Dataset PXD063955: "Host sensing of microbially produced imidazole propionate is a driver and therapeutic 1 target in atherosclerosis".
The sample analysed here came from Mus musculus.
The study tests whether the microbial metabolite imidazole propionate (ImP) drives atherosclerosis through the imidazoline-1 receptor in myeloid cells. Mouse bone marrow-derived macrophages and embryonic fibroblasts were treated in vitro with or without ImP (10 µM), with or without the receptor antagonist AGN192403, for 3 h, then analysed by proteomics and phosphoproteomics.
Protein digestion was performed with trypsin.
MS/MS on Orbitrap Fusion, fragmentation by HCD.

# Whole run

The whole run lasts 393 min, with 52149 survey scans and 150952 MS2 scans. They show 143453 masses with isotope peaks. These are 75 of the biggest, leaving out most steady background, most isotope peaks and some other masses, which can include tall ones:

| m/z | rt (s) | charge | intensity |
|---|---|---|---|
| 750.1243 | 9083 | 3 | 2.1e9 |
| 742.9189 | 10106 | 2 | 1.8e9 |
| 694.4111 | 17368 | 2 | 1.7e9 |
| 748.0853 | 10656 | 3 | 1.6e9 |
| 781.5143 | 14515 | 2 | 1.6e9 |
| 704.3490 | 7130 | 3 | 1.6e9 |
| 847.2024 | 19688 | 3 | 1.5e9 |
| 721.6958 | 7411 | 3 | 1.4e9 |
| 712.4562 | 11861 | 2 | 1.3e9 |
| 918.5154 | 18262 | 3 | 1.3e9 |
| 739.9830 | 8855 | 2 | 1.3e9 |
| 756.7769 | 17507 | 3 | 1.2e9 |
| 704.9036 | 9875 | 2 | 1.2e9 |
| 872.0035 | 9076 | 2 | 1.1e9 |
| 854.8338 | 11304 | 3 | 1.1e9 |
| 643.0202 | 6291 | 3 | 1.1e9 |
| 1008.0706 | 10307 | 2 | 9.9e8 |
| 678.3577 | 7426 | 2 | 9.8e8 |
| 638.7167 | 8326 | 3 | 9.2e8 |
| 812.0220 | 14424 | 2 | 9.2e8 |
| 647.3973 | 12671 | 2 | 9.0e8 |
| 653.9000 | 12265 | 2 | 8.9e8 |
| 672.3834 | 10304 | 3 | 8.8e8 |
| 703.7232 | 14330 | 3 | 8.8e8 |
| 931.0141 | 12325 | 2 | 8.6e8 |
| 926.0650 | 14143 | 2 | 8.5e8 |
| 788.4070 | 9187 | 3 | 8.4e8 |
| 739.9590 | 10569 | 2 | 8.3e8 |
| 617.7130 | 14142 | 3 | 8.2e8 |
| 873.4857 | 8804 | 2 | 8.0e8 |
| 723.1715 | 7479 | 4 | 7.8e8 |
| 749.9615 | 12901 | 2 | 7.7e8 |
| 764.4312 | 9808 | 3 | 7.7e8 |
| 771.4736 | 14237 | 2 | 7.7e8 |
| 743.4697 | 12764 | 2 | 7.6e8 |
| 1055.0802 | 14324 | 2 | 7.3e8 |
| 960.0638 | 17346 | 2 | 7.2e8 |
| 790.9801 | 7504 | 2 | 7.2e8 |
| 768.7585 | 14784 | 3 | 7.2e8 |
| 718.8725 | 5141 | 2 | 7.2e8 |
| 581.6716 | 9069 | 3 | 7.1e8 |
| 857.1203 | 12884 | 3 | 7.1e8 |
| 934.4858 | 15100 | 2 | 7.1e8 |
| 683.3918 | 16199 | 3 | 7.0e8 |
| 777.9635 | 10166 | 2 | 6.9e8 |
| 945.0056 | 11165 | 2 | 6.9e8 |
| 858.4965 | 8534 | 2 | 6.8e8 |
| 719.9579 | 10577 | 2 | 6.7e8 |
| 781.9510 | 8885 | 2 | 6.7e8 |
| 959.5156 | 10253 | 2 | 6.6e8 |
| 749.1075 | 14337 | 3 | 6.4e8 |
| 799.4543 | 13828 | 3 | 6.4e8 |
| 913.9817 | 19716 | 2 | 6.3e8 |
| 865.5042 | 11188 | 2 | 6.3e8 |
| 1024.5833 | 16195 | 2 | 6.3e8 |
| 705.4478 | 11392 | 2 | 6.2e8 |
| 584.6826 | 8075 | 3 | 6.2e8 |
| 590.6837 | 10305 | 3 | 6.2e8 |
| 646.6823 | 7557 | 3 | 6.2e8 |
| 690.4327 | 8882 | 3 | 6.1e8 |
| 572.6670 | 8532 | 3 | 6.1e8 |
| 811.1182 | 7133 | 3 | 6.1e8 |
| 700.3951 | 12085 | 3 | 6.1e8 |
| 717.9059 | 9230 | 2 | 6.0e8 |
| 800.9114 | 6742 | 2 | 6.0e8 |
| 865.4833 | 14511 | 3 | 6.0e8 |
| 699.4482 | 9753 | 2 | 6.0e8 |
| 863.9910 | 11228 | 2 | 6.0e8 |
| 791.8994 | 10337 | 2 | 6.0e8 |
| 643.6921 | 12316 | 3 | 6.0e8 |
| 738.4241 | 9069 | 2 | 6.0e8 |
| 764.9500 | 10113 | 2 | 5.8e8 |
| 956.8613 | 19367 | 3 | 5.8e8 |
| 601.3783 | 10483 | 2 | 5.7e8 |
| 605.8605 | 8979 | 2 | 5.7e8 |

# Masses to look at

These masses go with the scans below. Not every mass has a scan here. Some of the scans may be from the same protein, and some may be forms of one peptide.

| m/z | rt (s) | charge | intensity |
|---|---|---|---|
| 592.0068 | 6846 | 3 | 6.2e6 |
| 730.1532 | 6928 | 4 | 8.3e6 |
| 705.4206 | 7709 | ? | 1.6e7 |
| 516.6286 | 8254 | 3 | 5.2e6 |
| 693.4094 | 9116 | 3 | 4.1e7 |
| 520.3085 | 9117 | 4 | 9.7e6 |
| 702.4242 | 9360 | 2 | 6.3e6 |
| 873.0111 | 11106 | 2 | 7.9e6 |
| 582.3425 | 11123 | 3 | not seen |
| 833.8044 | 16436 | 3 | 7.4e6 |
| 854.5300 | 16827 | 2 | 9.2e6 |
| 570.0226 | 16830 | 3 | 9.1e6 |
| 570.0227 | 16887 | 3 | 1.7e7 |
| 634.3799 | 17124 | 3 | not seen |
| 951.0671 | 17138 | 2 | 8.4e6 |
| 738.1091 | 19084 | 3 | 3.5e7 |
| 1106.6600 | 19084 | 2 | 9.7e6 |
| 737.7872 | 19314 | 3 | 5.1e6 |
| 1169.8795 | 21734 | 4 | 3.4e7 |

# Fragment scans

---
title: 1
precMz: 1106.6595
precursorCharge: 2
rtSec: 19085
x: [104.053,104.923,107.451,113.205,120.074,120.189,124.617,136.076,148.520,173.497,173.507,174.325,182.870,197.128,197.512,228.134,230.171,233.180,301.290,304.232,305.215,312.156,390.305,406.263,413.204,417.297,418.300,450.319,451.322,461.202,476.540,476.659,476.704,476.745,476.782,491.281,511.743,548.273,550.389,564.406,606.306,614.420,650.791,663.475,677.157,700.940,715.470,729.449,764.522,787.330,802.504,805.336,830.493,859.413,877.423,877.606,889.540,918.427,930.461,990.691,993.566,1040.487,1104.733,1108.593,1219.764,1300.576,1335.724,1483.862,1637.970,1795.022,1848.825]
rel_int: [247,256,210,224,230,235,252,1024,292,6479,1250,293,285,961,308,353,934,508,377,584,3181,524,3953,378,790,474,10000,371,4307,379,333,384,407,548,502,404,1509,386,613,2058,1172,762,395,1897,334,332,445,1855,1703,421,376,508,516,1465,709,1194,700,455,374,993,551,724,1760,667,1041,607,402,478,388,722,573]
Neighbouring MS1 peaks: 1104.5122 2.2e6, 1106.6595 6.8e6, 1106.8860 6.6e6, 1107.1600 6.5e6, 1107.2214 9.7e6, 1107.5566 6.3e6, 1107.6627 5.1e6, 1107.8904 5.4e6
Top hit: (tmtpro)-IPVDTYN(deam)NILTVLK(tmtpro)
Certainty: very high
Source protein: Vacuolar protein sorting-associated protein 35 (Vps35, Q9EQH3)
Peak identities: b1 (418.300), y1 (451.322), a1 (390.305), tag ion (305.215), y2 (564.406), y3 (663.475), b4 (729.449), y7 (1104.733), y4 (764.522), y5 (877.606), y8 (1219.764), Y immonium (136.076), y6 (990.691), internal PV (197.128), internal PVDT (413.204), b3 (614.420), y13 (1795.022), b7 (1108.593), b6 (993.566), internal PVD (312.156), b5 (830.493), y10 (1483.862), b9 (1335.724), a5 (802.504), internal NI (228.134)

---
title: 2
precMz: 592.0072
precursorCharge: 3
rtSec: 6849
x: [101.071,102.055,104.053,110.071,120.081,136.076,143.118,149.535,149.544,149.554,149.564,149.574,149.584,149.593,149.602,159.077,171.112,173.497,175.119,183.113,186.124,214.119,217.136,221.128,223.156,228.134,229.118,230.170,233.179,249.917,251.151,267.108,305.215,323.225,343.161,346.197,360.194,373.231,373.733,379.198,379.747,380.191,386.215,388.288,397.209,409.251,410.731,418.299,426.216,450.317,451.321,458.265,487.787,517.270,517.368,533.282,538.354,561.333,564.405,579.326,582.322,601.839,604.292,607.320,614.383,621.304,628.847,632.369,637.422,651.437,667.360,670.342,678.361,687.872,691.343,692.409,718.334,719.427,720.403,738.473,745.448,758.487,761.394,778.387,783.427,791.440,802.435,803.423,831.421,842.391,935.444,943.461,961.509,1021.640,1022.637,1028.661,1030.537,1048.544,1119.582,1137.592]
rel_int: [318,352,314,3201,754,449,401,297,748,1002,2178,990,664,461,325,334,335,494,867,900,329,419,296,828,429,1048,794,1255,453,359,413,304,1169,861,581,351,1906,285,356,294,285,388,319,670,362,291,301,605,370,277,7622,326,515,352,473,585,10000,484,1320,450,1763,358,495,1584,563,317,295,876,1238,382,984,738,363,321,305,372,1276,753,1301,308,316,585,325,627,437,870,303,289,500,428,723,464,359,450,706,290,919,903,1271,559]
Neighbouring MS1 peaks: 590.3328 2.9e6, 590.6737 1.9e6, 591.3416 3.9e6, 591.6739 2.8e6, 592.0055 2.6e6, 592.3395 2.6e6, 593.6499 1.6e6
Top hit: LNLEHIATSSAVSK(tmtpro)
Certainty: very high
Source protein: Vacuolar protein sorting-associated protein 35 (Vps35, Q9EQH3)
Peak identities: y2 (538.354), y1 (451.321), H immonium (110.071), b5 (607.320), b6 (720.403), b11-H2O (1119.582), y3 (637.422), tag ion (305.215), b2 (228.134), b10-H2O (1048.544), b7 (791.440), b11 (1137.592), a5 (579.326), internal LEH (380.191), a6 (692.409), b9-H2O (961.509), E immonium (102.055)

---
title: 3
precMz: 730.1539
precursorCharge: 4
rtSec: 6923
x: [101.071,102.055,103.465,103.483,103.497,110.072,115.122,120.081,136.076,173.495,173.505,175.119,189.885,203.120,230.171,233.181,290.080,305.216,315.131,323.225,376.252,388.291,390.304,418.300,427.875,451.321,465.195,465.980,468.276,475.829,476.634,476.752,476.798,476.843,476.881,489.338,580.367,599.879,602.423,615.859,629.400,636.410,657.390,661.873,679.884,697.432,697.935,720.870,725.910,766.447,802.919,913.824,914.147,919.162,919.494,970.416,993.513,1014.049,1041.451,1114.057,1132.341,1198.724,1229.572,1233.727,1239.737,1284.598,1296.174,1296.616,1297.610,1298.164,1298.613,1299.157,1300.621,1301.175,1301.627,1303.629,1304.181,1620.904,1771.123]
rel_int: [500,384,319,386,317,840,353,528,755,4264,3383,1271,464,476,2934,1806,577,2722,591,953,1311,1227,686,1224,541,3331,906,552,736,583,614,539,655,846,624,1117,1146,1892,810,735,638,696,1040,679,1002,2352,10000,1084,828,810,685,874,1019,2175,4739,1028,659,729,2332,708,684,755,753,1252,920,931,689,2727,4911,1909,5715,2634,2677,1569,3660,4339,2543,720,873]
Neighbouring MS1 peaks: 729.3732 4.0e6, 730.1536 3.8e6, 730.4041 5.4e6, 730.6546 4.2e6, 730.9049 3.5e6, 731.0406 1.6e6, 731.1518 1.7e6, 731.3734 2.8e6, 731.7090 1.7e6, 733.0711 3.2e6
Top hit: (tmtpro)-YK(tmtpro)ENSQMDDK(tmtpro)WEK(tmtpro)
Certainty: high
Source protein: Vacuolar protein sorting-associated protein 35 (Vps35, Q9EQH3)
Peak identities: y1 (451.321), tag ion (305.216), y4²⁺ (599.879), y2 (580.367), y5²⁺ (657.390), b6²⁺ (679.884), precursor-NH3⁴⁺ (725.910), y3 (766.447), Y immonium (136.076), b1 (468.276), b5²⁺ (615.859), b8²⁺ (802.919), Q immonium (101.071), E immonium (102.055)

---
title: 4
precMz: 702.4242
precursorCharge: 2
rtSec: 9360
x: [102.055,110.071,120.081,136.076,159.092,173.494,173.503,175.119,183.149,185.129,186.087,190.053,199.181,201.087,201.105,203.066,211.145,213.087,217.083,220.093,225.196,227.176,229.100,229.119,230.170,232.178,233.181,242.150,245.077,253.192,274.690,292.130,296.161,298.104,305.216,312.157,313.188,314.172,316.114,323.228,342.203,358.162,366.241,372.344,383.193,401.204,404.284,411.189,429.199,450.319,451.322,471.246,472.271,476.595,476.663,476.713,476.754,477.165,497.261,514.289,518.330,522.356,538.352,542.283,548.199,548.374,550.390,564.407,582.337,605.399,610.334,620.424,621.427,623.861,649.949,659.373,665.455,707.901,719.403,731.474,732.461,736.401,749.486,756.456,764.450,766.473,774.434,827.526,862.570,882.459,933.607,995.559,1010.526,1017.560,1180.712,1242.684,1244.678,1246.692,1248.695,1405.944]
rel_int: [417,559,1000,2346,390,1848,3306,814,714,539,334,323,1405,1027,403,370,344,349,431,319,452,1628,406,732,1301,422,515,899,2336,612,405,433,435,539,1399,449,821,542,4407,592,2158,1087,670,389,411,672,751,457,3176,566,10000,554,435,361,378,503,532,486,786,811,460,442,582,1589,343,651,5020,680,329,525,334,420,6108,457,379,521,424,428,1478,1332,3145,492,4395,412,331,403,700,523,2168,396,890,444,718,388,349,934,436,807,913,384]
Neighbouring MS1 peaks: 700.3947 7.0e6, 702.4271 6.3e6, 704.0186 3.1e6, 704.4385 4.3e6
Top hit: LLDEAIQAVK(tmtpro)
Certainty: very high
Source protein: Vacuolar protein sorting-associated protein 35 (Vps35, Q9EQH3)
Peak identities: y1 (451.322), y3 (621.427), y2 (550.390), internal DEA (316.114), y4 (749.486), internal LDEA (429.199), y4-NH3 (732.461), y5 (862.570), b3 (342.203), b2 (227.176), b5 (542.283), a2 (199.181), tag ion (305.216), y4-H2O (731.474), internal LDE (358.162), y6 (933.607), internal AIQ (313.188), a5 (514.289), b4 (471.246), internal EAI (314.172), internal DEA-H2O (298.104), internal EAI-H2O (296.161), E immonium (102.055)

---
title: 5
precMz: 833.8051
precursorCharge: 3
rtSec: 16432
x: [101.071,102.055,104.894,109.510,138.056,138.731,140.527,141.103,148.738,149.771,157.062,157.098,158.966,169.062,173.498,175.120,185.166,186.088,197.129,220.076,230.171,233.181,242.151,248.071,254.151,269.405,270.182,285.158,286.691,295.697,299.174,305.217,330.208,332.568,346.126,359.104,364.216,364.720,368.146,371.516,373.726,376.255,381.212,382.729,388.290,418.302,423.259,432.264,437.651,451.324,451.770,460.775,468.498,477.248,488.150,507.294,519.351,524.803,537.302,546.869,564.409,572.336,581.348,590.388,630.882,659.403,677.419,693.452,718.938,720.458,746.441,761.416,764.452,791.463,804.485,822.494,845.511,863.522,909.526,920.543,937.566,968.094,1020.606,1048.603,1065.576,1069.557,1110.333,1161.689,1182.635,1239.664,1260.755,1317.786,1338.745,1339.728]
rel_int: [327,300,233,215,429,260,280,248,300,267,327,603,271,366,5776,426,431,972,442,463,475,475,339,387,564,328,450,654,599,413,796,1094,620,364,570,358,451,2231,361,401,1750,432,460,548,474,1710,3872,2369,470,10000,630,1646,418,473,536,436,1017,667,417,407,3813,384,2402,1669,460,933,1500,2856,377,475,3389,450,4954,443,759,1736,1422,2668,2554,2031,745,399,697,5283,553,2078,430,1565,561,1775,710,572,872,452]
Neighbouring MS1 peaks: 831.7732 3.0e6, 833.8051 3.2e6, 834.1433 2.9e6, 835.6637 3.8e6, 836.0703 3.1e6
Top hit: (tmtpro)-LTASSVGQIVGLC(cam)SEEIK(tmtpro)
Certainty: very high
Source protein: Coiled-coil domain-containing protein 93 (Ccdc93, Q7TQK5)
Peak identities: y1 (451.324), b8 (1048.603), b5 (764.452), y2 (564.409), b5-H2O (746.441), y3 (693.452), b6 (863.522), y5 (909.526), y6 (1069.557), b7 (920.543), y8 (1239.664), y4 (822.494), b1 (418.302), b3 (590.388), b9 (1161.689), b4 (677.419), b6-H2O (845.511), tag ion (305.217), b2 (519.351), internal GQ (186.088), b4-H2O (659.403), y9 (1338.745), internal GQI (299.174), y4-H2O (804.485), b10 (1260.755), a8 (1020.606), internal VGQ (285.158), internal VG (157.098), b11 (1317.786), internal SEE (346.126), y7 (1182.635), internal C(cam)S-CO (220.076), internal IVG (270.182), internal C(cam)S (248.071), internal QI (242.151), Q immonium (101.071), E immonium (102.055)

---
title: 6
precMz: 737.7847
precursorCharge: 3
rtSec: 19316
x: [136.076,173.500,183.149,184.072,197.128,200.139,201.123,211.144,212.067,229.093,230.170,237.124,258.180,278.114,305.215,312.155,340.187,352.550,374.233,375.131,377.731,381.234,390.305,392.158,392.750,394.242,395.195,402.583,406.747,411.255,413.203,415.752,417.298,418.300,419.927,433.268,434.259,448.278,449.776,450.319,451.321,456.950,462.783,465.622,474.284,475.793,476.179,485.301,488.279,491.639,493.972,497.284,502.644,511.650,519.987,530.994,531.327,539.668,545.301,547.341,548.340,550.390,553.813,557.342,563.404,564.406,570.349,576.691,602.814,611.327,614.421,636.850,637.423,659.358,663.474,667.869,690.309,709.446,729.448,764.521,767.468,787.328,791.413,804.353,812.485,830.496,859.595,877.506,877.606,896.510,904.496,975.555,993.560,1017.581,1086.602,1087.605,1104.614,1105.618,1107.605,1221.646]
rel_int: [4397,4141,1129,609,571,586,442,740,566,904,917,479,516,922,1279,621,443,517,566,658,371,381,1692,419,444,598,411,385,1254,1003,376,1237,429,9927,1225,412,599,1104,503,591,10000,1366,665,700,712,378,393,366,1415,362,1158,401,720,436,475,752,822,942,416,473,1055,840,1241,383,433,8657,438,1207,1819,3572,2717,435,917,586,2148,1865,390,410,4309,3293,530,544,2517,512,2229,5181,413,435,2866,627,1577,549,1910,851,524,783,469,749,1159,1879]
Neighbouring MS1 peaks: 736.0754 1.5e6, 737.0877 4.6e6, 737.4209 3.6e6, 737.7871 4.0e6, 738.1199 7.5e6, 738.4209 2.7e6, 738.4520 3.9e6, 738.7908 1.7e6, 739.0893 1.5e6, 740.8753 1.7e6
Against scan 1, this peptide measures about 0.97 Da lighter. Recurring here: that scan's b4, b5, b6, y1, y2, y3, y4 and y5. Moved by the same mass: that scan's b7 to 1107.605.
Top hit: (tmtpro)-IPVDTYNNILTVLK(tmtpro)
Certainty: high
Source protein: Vacuolar protein sorting-associated protein 35 (Vps35, Q9EQH3)
Peak identities: y1 (451.321), b1 (418.300), y2 (564.406), b5 (830.496), Y immonium (136.076), b4 (729.448), y4 (764.521), y5 (877.606), b3 (614.421), b5-H2O (812.485), y3 (663.474), b6 (993.560), b8 (1221.646), a1 (390.305), tag ion (305.215), b7 (1107.605), internal YN (278.114), internal NN (229.093), internal PVD (312.155), internal PV (197.128), b6-H2O (975.555), internal TV (201.123), internal YNN (392.158), y5-H2O (859.595), internal PVDTYN (690.309), internal PVDT (413.203)
Further peaks fit a co-eluting peptide: (tmtpro)-ELEDLLSPLEESVK(tmtpro)/3 at m/z 737.09, with b2 (547.341), y2 (550.390), y3 (637.423), b4 (791.413), b5 (904.496), b6 (1017.581), b7 (1104.614)

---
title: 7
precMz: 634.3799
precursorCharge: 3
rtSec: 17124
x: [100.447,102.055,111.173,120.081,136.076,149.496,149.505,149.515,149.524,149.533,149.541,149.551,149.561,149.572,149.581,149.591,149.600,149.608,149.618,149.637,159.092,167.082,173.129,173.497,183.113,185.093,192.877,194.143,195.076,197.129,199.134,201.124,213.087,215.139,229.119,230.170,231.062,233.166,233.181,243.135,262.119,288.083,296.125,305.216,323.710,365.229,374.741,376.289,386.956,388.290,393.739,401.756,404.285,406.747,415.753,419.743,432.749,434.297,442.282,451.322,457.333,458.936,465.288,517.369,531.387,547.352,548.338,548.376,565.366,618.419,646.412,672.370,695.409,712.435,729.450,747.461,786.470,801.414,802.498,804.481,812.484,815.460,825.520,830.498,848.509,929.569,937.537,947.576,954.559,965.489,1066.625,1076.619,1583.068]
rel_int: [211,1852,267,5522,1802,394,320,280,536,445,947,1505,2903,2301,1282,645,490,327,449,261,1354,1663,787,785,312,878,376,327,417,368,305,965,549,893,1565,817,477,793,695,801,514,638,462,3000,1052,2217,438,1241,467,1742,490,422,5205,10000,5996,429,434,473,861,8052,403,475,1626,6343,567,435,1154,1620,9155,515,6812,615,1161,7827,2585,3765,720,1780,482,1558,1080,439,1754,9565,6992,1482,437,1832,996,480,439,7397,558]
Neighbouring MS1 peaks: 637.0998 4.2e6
Top hit: (tmtpro)-VLETTVEIFNK(tmtpro)
Certainty: very high
Source protein: Vacuolar protein sorting-associated protein 35 (Vps35, Q9EQH3)
Peak identities: b5-H2O (830.498), y2 (565.366), y1 (451.322), y3 (712.435), b7 (1076.619), b5 (848.509), b3 (646.412), b2 (517.369), F immonium (120.081), b1 (404.285), b4 (747.461), tag ion (305.216), b4-H2O (729.450), E immonium (102.055), b6 (947.576), y4 (825.520), internal VE (229.119), b6-H2O (929.569), a1 (376.289), y3-NH3 (695.409), y2-NH3 (548.338), y5 (954.559), internal TV (201.124), internal LE-CO (215.139), internal LE (243.135), internal TV-CO (173.129), a3 (618.419), internal FN (262.119), y1-NH3 (434.297), y5-NH3 (937.537), y2-H2O (547.352), internal TV-H2O (183.113)

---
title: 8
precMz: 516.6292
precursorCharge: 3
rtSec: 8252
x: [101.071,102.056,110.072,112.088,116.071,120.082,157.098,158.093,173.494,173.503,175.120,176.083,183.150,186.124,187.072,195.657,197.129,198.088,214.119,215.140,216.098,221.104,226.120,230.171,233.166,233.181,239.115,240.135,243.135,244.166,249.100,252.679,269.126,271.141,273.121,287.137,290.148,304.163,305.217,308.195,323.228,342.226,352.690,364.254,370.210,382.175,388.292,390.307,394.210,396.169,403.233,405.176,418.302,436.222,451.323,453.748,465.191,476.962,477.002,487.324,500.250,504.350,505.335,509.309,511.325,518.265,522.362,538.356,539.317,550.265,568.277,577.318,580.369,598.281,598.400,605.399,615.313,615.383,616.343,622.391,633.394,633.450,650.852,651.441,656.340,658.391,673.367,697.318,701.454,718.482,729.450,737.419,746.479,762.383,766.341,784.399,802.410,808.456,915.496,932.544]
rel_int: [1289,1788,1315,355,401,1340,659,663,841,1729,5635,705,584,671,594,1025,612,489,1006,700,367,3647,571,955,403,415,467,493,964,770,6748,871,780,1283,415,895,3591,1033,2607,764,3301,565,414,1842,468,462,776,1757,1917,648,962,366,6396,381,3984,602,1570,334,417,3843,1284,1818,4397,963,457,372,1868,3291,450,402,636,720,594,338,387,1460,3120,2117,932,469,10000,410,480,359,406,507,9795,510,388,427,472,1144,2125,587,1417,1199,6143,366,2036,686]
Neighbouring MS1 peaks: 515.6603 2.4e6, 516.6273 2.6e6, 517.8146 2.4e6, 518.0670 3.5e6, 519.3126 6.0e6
Top hit: (tmtpro)-LSQLEGVNVER
Certainty: very high
Source protein: Vacuolar protein sorting-associated protein 35 (Vps35, Q9EQH3)
Peak identities: b3 (633.394), y6 (673.367), b1 (418.302), y7 (802.410), y1 (175.120), b2 (505.335), b2-H2O (487.324), tag ion (305.217), b4 (746.479), b3-H2O (615.383), y8 (915.496), E immonium (102.056), a1 (390.307), a3 (605.399), Q immonium (101.071), y4-NH3 (500.250), internal GVN (271.141), y7-H2O (784.399), y2 (304.163), internal VN (214.119), internal LE (243.135), y3 (403.233), y5 (616.343), y2-NH3 (287.137), internal LE-CO (215.140), b6 (932.544), internal VN-CO (186.124), y1-NH3 (158.093), internal GV (157.098), internal EG (187.072), internal SQ-H2O (198.088), b4-NH3 (729.450), internal GVNV (370.210), a4 (718.482), y6-NH3 (656.340), internal SQ (216.098), R-NH3 immonium (112.088)

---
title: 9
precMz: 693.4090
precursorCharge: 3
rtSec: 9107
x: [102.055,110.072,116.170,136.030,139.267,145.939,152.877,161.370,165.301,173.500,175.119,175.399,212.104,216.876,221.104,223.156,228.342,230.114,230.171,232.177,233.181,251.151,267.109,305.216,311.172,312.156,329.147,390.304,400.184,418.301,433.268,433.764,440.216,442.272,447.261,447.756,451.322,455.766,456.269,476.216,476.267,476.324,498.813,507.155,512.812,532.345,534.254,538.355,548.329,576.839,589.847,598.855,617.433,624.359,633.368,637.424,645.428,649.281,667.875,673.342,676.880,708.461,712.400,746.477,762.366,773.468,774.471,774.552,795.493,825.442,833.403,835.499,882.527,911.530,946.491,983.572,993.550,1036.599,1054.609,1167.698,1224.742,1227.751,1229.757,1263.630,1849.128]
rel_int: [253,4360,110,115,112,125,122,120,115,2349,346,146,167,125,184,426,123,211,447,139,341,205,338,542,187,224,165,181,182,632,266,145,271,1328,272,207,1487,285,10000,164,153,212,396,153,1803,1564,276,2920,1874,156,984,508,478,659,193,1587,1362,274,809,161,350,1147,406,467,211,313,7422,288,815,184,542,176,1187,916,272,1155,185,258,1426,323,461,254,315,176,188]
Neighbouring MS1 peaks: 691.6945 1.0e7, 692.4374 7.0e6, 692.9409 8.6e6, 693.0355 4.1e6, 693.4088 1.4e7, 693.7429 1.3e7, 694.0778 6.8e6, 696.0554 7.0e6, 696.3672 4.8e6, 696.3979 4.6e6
Compared with scan 2, this peptide measures about 304.21 Da heavier. The peaks in common include scan 2's y1, y2 and y3. Shifted by that mass: scan 2's b2 to 532.345, b5 to 911.530.
Top hit: (tmtpro)-LNLEHIATSSAVSK(tmtpro)
Certainty: very high
Source protein: Vacuolar protein sorting-associated protein 35 (Vps35, Q9EQH3)
Peak identities: b5²⁺ (456.269), b4 (774.471), H immonium (110.072), y2 (538.355), b7²⁺ (548.329), b6²⁺ (512.812), y3 (637.424), b2 (532.345), y1 (451.322), y8 (1054.609), b3 (645.428), y6 (882.527), y7 (983.572), y4 (708.461), b8-H2O²⁺ (589.847), b5 (911.530), y5 (795.493), b1 (418.301), tag ion (305.216), b8²⁺ (598.855), a3 (617.433), a4 (746.477), internal HI-CO (223.156), b11-H2O²⁺ (712.400), b10-H2O²⁺ (676.880), internal EH (267.109), y9 (1167.698), b5-H2O²⁺ (447.261), y8-H2O (1036.599), E immonium (102.055), b5-NH3²⁺ (447.756), internal HI (251.151), b9-H2O²⁺ (633.368), a1 (390.304)

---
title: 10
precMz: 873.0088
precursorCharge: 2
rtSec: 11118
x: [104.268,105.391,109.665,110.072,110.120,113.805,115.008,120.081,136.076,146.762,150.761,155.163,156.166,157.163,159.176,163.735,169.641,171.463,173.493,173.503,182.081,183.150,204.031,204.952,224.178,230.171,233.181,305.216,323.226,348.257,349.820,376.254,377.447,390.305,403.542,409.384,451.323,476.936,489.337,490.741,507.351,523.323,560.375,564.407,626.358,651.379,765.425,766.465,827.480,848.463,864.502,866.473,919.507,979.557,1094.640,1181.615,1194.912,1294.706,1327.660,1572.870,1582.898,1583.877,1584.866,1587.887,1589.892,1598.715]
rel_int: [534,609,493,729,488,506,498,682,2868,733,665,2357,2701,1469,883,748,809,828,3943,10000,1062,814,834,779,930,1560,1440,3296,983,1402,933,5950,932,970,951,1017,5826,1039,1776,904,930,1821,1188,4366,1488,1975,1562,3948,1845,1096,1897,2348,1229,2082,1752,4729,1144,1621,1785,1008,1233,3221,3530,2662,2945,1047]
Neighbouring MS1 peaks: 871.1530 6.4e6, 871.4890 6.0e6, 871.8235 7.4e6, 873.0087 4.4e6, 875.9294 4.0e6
Top hit: (tmtpro)-AFQNTLSDLK(tmtpro)
Certainty: very high
Source protein: Aldo-keto reductase family 1 member B7 (Akr1b7, P21300)
Peak identities: b1 (376.254), y1 (451.323), b8 (1181.615), y2 (564.407), y4 (766.465), tag ion (305.216), b5 (866.473), b6 (979.557), b3 (651.379), precursor-NH3²⁺ (864.502), b2 (523.323), y7 (1094.640), b9 (1294.706), b4 (765.425), a1 (348.257), b5-H2O (848.463), F immonium (120.081)

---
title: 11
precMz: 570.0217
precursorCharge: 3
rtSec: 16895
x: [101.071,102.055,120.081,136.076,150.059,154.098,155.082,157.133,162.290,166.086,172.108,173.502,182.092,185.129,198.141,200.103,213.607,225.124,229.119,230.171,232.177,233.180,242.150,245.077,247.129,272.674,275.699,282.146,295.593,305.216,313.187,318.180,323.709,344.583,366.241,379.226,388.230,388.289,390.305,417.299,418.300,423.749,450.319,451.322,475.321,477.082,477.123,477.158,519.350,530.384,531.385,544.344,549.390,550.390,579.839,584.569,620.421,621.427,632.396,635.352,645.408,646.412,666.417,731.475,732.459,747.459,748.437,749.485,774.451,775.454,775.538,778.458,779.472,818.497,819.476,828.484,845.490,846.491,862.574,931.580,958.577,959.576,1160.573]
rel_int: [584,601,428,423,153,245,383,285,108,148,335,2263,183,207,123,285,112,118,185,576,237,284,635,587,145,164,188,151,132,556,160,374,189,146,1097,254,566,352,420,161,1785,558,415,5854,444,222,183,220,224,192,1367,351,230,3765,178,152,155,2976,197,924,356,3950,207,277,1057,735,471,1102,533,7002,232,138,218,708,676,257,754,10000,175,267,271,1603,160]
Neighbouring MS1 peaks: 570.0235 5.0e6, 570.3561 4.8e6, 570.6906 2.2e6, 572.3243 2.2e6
Compared with scan 4, this peptide measures about 304.21 Da heavier. Recurring here: that scan's y1, y2, y3, y4 and y5. Shifted by that mass: that scan's b2 to 531.385, b3 to 646.412, b4 to 775.454, b5 to 846.491.
Top hit: (tmtpro)-LLDEAIQAVK(tmtpro)
Certainty: very high
Source protein: Vacuolar protein sorting-associated protein 35 (Vps35, Q9EQH3)
Peak identities: b5 (846.491), b4 (775.454), y1 (451.322), b3 (646.412), y2 (550.390), y3 (621.427), b1 (418.300), b6 (959.576), b2 (531.385), y4 (749.485), y4-NH3 (732.459), a4 (747.459), a5 (818.497), internal IQ (242.150), E immonium (102.055), internal DE (245.077), Q immonium (101.071), tag ion (305.216), a1 (390.305), internal QA-CO (172.108), internal QA (200.103), internal AI-CO (157.133), y4-H2O (731.475), a6 (931.580), b5-H2O (828.484), internal AI (185.129), y2²⁺ (275.699), internal LD (229.119), y5 (862.574), internal AIQ (313.187)

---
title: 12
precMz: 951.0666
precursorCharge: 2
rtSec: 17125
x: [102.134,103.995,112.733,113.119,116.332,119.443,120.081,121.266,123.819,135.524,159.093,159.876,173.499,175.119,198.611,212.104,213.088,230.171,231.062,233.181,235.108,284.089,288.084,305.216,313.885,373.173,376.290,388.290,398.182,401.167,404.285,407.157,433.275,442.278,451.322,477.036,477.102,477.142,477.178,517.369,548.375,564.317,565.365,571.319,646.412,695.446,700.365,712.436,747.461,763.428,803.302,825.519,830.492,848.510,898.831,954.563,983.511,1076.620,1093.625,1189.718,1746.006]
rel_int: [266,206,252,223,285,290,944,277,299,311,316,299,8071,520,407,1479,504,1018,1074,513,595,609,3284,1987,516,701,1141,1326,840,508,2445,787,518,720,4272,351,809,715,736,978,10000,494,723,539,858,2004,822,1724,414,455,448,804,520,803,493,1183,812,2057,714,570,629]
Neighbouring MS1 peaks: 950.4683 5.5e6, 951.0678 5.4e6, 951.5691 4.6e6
The same neutral mass as scan 7, at another charge and at about the same time. Shared peaks include scan 7's b4, b5, b7, y1, y2, y3, y4 and y5.
Top hit: (tmtpro)-VLETTVEIFNK(tmtpro)
Certainty: very high
Source protein: Vacuolar protein sorting-associated protein 35 (Vps35, Q9EQH3)
Peak identities: y1 (451.322), b1 (404.285), b7 (1076.620), tag ion (305.216), y3 (712.436), y5 (954.563), a1 (376.290), b2 (517.369), F immonium (120.081), b3 (646.412), y4 (825.519), b5 (848.510), y2 (565.365), b5-H2O (830.492), b4 (747.461)

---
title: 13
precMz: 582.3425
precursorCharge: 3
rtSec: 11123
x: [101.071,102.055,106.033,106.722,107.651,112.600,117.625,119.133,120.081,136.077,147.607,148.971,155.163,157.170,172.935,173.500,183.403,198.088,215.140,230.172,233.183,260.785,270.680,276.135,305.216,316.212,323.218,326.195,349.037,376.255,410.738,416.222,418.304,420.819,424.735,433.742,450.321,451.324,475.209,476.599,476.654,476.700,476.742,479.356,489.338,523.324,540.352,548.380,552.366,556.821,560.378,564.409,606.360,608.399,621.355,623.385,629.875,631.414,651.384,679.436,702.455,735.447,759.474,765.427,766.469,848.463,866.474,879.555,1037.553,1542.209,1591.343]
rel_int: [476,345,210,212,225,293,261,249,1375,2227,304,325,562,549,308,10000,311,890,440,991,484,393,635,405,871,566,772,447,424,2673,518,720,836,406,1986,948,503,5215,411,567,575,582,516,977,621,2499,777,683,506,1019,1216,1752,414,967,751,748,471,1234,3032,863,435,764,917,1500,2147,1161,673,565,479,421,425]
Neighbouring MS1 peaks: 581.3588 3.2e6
Same neutral mass as scan 10, at another charge and at about the same time. The peaks in common include that scan's b1, b2, b3, b4, b5, y1, y2 and y4.
Top hit: (tmtpro)-AFQNTLSDLK(tmtpro)
Certainty: very high
Source protein: Aldo-keto reductase family 1 member B7 (Akr1b7, P21300)
Peak identities: y1 (451.324), b3 (651.384), b1 (376.255), b2 (523.324), y4 (766.469), y2 (564.409), b4 (765.427), F immonium (120.081), b5-H2O (848.463), tag ion (305.216), y3 (679.436), a3 (623.385), b5 (866.474), y5 (879.555), Q immonium (101.071)

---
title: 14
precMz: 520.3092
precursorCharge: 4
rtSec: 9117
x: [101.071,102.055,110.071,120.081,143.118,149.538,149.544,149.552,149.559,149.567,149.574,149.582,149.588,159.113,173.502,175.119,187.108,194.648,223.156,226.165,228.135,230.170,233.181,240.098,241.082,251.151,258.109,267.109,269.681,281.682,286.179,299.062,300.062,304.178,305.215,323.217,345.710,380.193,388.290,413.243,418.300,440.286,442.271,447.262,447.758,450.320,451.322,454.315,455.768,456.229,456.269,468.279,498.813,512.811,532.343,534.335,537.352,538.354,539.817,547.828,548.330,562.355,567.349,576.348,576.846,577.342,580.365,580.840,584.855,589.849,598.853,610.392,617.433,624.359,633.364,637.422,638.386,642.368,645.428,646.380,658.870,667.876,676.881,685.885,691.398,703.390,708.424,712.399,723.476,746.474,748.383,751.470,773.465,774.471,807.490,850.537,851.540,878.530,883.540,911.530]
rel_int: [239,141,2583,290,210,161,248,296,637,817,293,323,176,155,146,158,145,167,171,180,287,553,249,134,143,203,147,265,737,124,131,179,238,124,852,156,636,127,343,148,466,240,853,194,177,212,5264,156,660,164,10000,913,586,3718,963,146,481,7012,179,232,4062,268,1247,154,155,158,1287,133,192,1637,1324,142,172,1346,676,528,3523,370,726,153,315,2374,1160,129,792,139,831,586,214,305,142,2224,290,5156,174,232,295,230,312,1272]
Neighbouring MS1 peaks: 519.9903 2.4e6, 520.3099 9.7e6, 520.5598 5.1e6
Same neutral mass as scan 9, in a different charge state and at about the same time. The peaks in common include that scan's b5, b5²⁺, b6²⁺, b7²⁺, b8²⁺, y1, y2 and y3.
Top hit: (tmtpro)-LNLEHIATSSAVSK(tmtpro)
Certainty: very high
Source protein: Vacuolar protein sorting-associated protein 35 (Vps35, Q9EQH3)
Peak identities: b5²⁺ (456.269), y2 (538.354), y1 (451.322), b4 (774.471), b7²⁺ (548.330), b6²⁺ (512.811), H immonium (110.071), b8-H2O²⁺ (589.849), b8²⁺ (598.853), b5 (911.530), b10-H2O²⁺ (676.881), b2 (532.343), tag ion (305.215), y2²⁺ (269.681), b3 (645.428), b9-H2O²⁺ (633.364), b11-H2O²⁺ (712.399), y3 (637.422), b1 (418.300), b9²⁺ (642.368), a5 (883.540), a4 (746.474), internal NL (228.135), internal EH (267.109), internal HI (251.151), b5-H2O²⁺ (447.262), y1²⁺ (226.165), b7-NH3²⁺ (539.817), b5-NH3²⁺ (447.758), a3 (617.433), internal HI-CO (223.156), internal VS-CO (159.113), internal VS (187.108), E immonium (102.055), internal IAT (286.179), b10²⁺ (685.885), internal LEH (380.193)
Further peaks fit a co-eluting peptide: (tmtpro)-YVALVQEK(tmtpro)/3 at m/z 519.99, with b2 (567.349), y2 (580.365), b3 (638.386), y3 (708.424), b4 (751.470), y4 (807.490), b5 (850.537)

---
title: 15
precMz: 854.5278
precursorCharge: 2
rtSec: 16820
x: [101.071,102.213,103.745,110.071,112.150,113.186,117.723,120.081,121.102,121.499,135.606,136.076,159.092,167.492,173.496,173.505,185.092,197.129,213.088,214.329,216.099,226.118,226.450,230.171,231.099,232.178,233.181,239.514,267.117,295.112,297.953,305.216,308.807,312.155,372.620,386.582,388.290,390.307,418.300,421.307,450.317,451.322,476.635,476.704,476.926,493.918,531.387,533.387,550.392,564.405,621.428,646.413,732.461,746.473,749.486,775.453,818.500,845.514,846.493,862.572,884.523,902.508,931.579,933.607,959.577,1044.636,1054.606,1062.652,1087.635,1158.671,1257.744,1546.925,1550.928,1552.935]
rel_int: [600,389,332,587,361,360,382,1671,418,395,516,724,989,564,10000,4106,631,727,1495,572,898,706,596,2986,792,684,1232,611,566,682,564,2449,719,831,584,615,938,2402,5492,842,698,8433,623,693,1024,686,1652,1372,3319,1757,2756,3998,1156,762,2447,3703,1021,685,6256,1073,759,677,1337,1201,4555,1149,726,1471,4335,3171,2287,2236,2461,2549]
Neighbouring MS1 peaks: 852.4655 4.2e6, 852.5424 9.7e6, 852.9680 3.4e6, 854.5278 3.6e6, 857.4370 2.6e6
The same neutral mass as scan 11, at another charge. The peaks in common include that scan's b4, b5, b6, y1, y2, y3, y4 and y5.
Top hit: (tmtpro)-LLDEAIQAVK(tmtpro)
Certainty: very high
Source protein: Vacuolar protein sorting-associated protein 35 (Vps35, Q9EQH3)
Peak identities: y1 (451.322), b5 (846.493), b1 (418.300), b6 (959.577), b7 (1087.635), b3 (646.413), b4 (775.453), y2 (550.392), b8 (1158.671), y3 (621.428), tag ion (305.216), y4 (749.486), a1 (390.307), b9 (1257.744), b2 (531.387), y7 (1062.652), a6 (931.579), y6 (933.607), y4-NH3 (732.461), y7-H2O (1044.636), y5 (862.572), a5 (818.500), Q immonium (101.071)

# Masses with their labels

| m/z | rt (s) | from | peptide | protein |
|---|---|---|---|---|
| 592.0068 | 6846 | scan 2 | LNLEHIATSSAVSK(tmtpro) | Vps35 |
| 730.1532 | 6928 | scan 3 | (tmtpro)-YK(tmtpro)ENSQMDDK(tmtpro)WEK(tmtpro) | Vps35 |
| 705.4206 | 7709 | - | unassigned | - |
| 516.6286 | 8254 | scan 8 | (tmtpro)-LSQLEGVNVER | Vps35 |
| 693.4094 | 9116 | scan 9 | (tmtpro)-LNLEHIATSSAVSK(tmtpro) | Vps35 |
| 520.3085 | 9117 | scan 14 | (tmtpro)-LNLEHIATSSAVSK(tmtpro) | Vps35 |
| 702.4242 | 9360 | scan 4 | LLDEAIQAVK(tmtpro) | Vps35 |
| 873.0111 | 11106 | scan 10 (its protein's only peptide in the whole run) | (tmtpro)-AFQNTLSDLK(tmtpro) | Akr1b7 (rests on one peptide) |
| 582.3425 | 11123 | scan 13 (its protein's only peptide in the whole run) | (tmtpro)-AFQNTLSDLK(tmtpro) | Akr1b7 (rests on one peptide) |
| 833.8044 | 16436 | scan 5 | (tmtpro)-LTASSVGQIVGLC(cam)SEEIK(tmtpro) | Ccdc93 |
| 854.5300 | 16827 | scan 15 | (tmtpro)-LLDEAIQAVK(tmtpro) | Vps35 |
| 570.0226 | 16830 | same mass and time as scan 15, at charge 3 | (tmtpro)-LLDEAIQAVK(tmtpro) | Vps35 |
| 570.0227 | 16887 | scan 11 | (tmtpro)-LLDEAIQAVK(tmtpro) | Vps35 |
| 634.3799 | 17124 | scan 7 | (tmtpro)-VLETTVEIFNK(tmtpro) | Vps35 |
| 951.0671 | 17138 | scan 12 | (tmtpro)-VLETTVEIFNK(tmtpro) | Vps35 |
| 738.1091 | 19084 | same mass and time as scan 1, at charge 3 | (tmtpro)-IPVDTYN(deam)NILTVLK(tmtpro) | Vps35 |
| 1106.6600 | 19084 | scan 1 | (tmtpro)-IPVDTYN(deam)NILTVLK(tmtpro) | Vps35 |
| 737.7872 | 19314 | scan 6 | (tmtpro)-IPVDTYNNILTVLK(tmtpro) | Vps35 |
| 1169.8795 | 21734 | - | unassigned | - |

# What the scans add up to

- Scans 1, 2, 3, 4, 6, 7, 8, 9, 11, 12, 14 and 15: 6 peptides of Vacuolar protein sorting-associated protein 35 (Vps35, Q9EQH3). These scans cover residues 15-24, 227-237, 372-396, 404-417 and 543-555 of its 796 residues.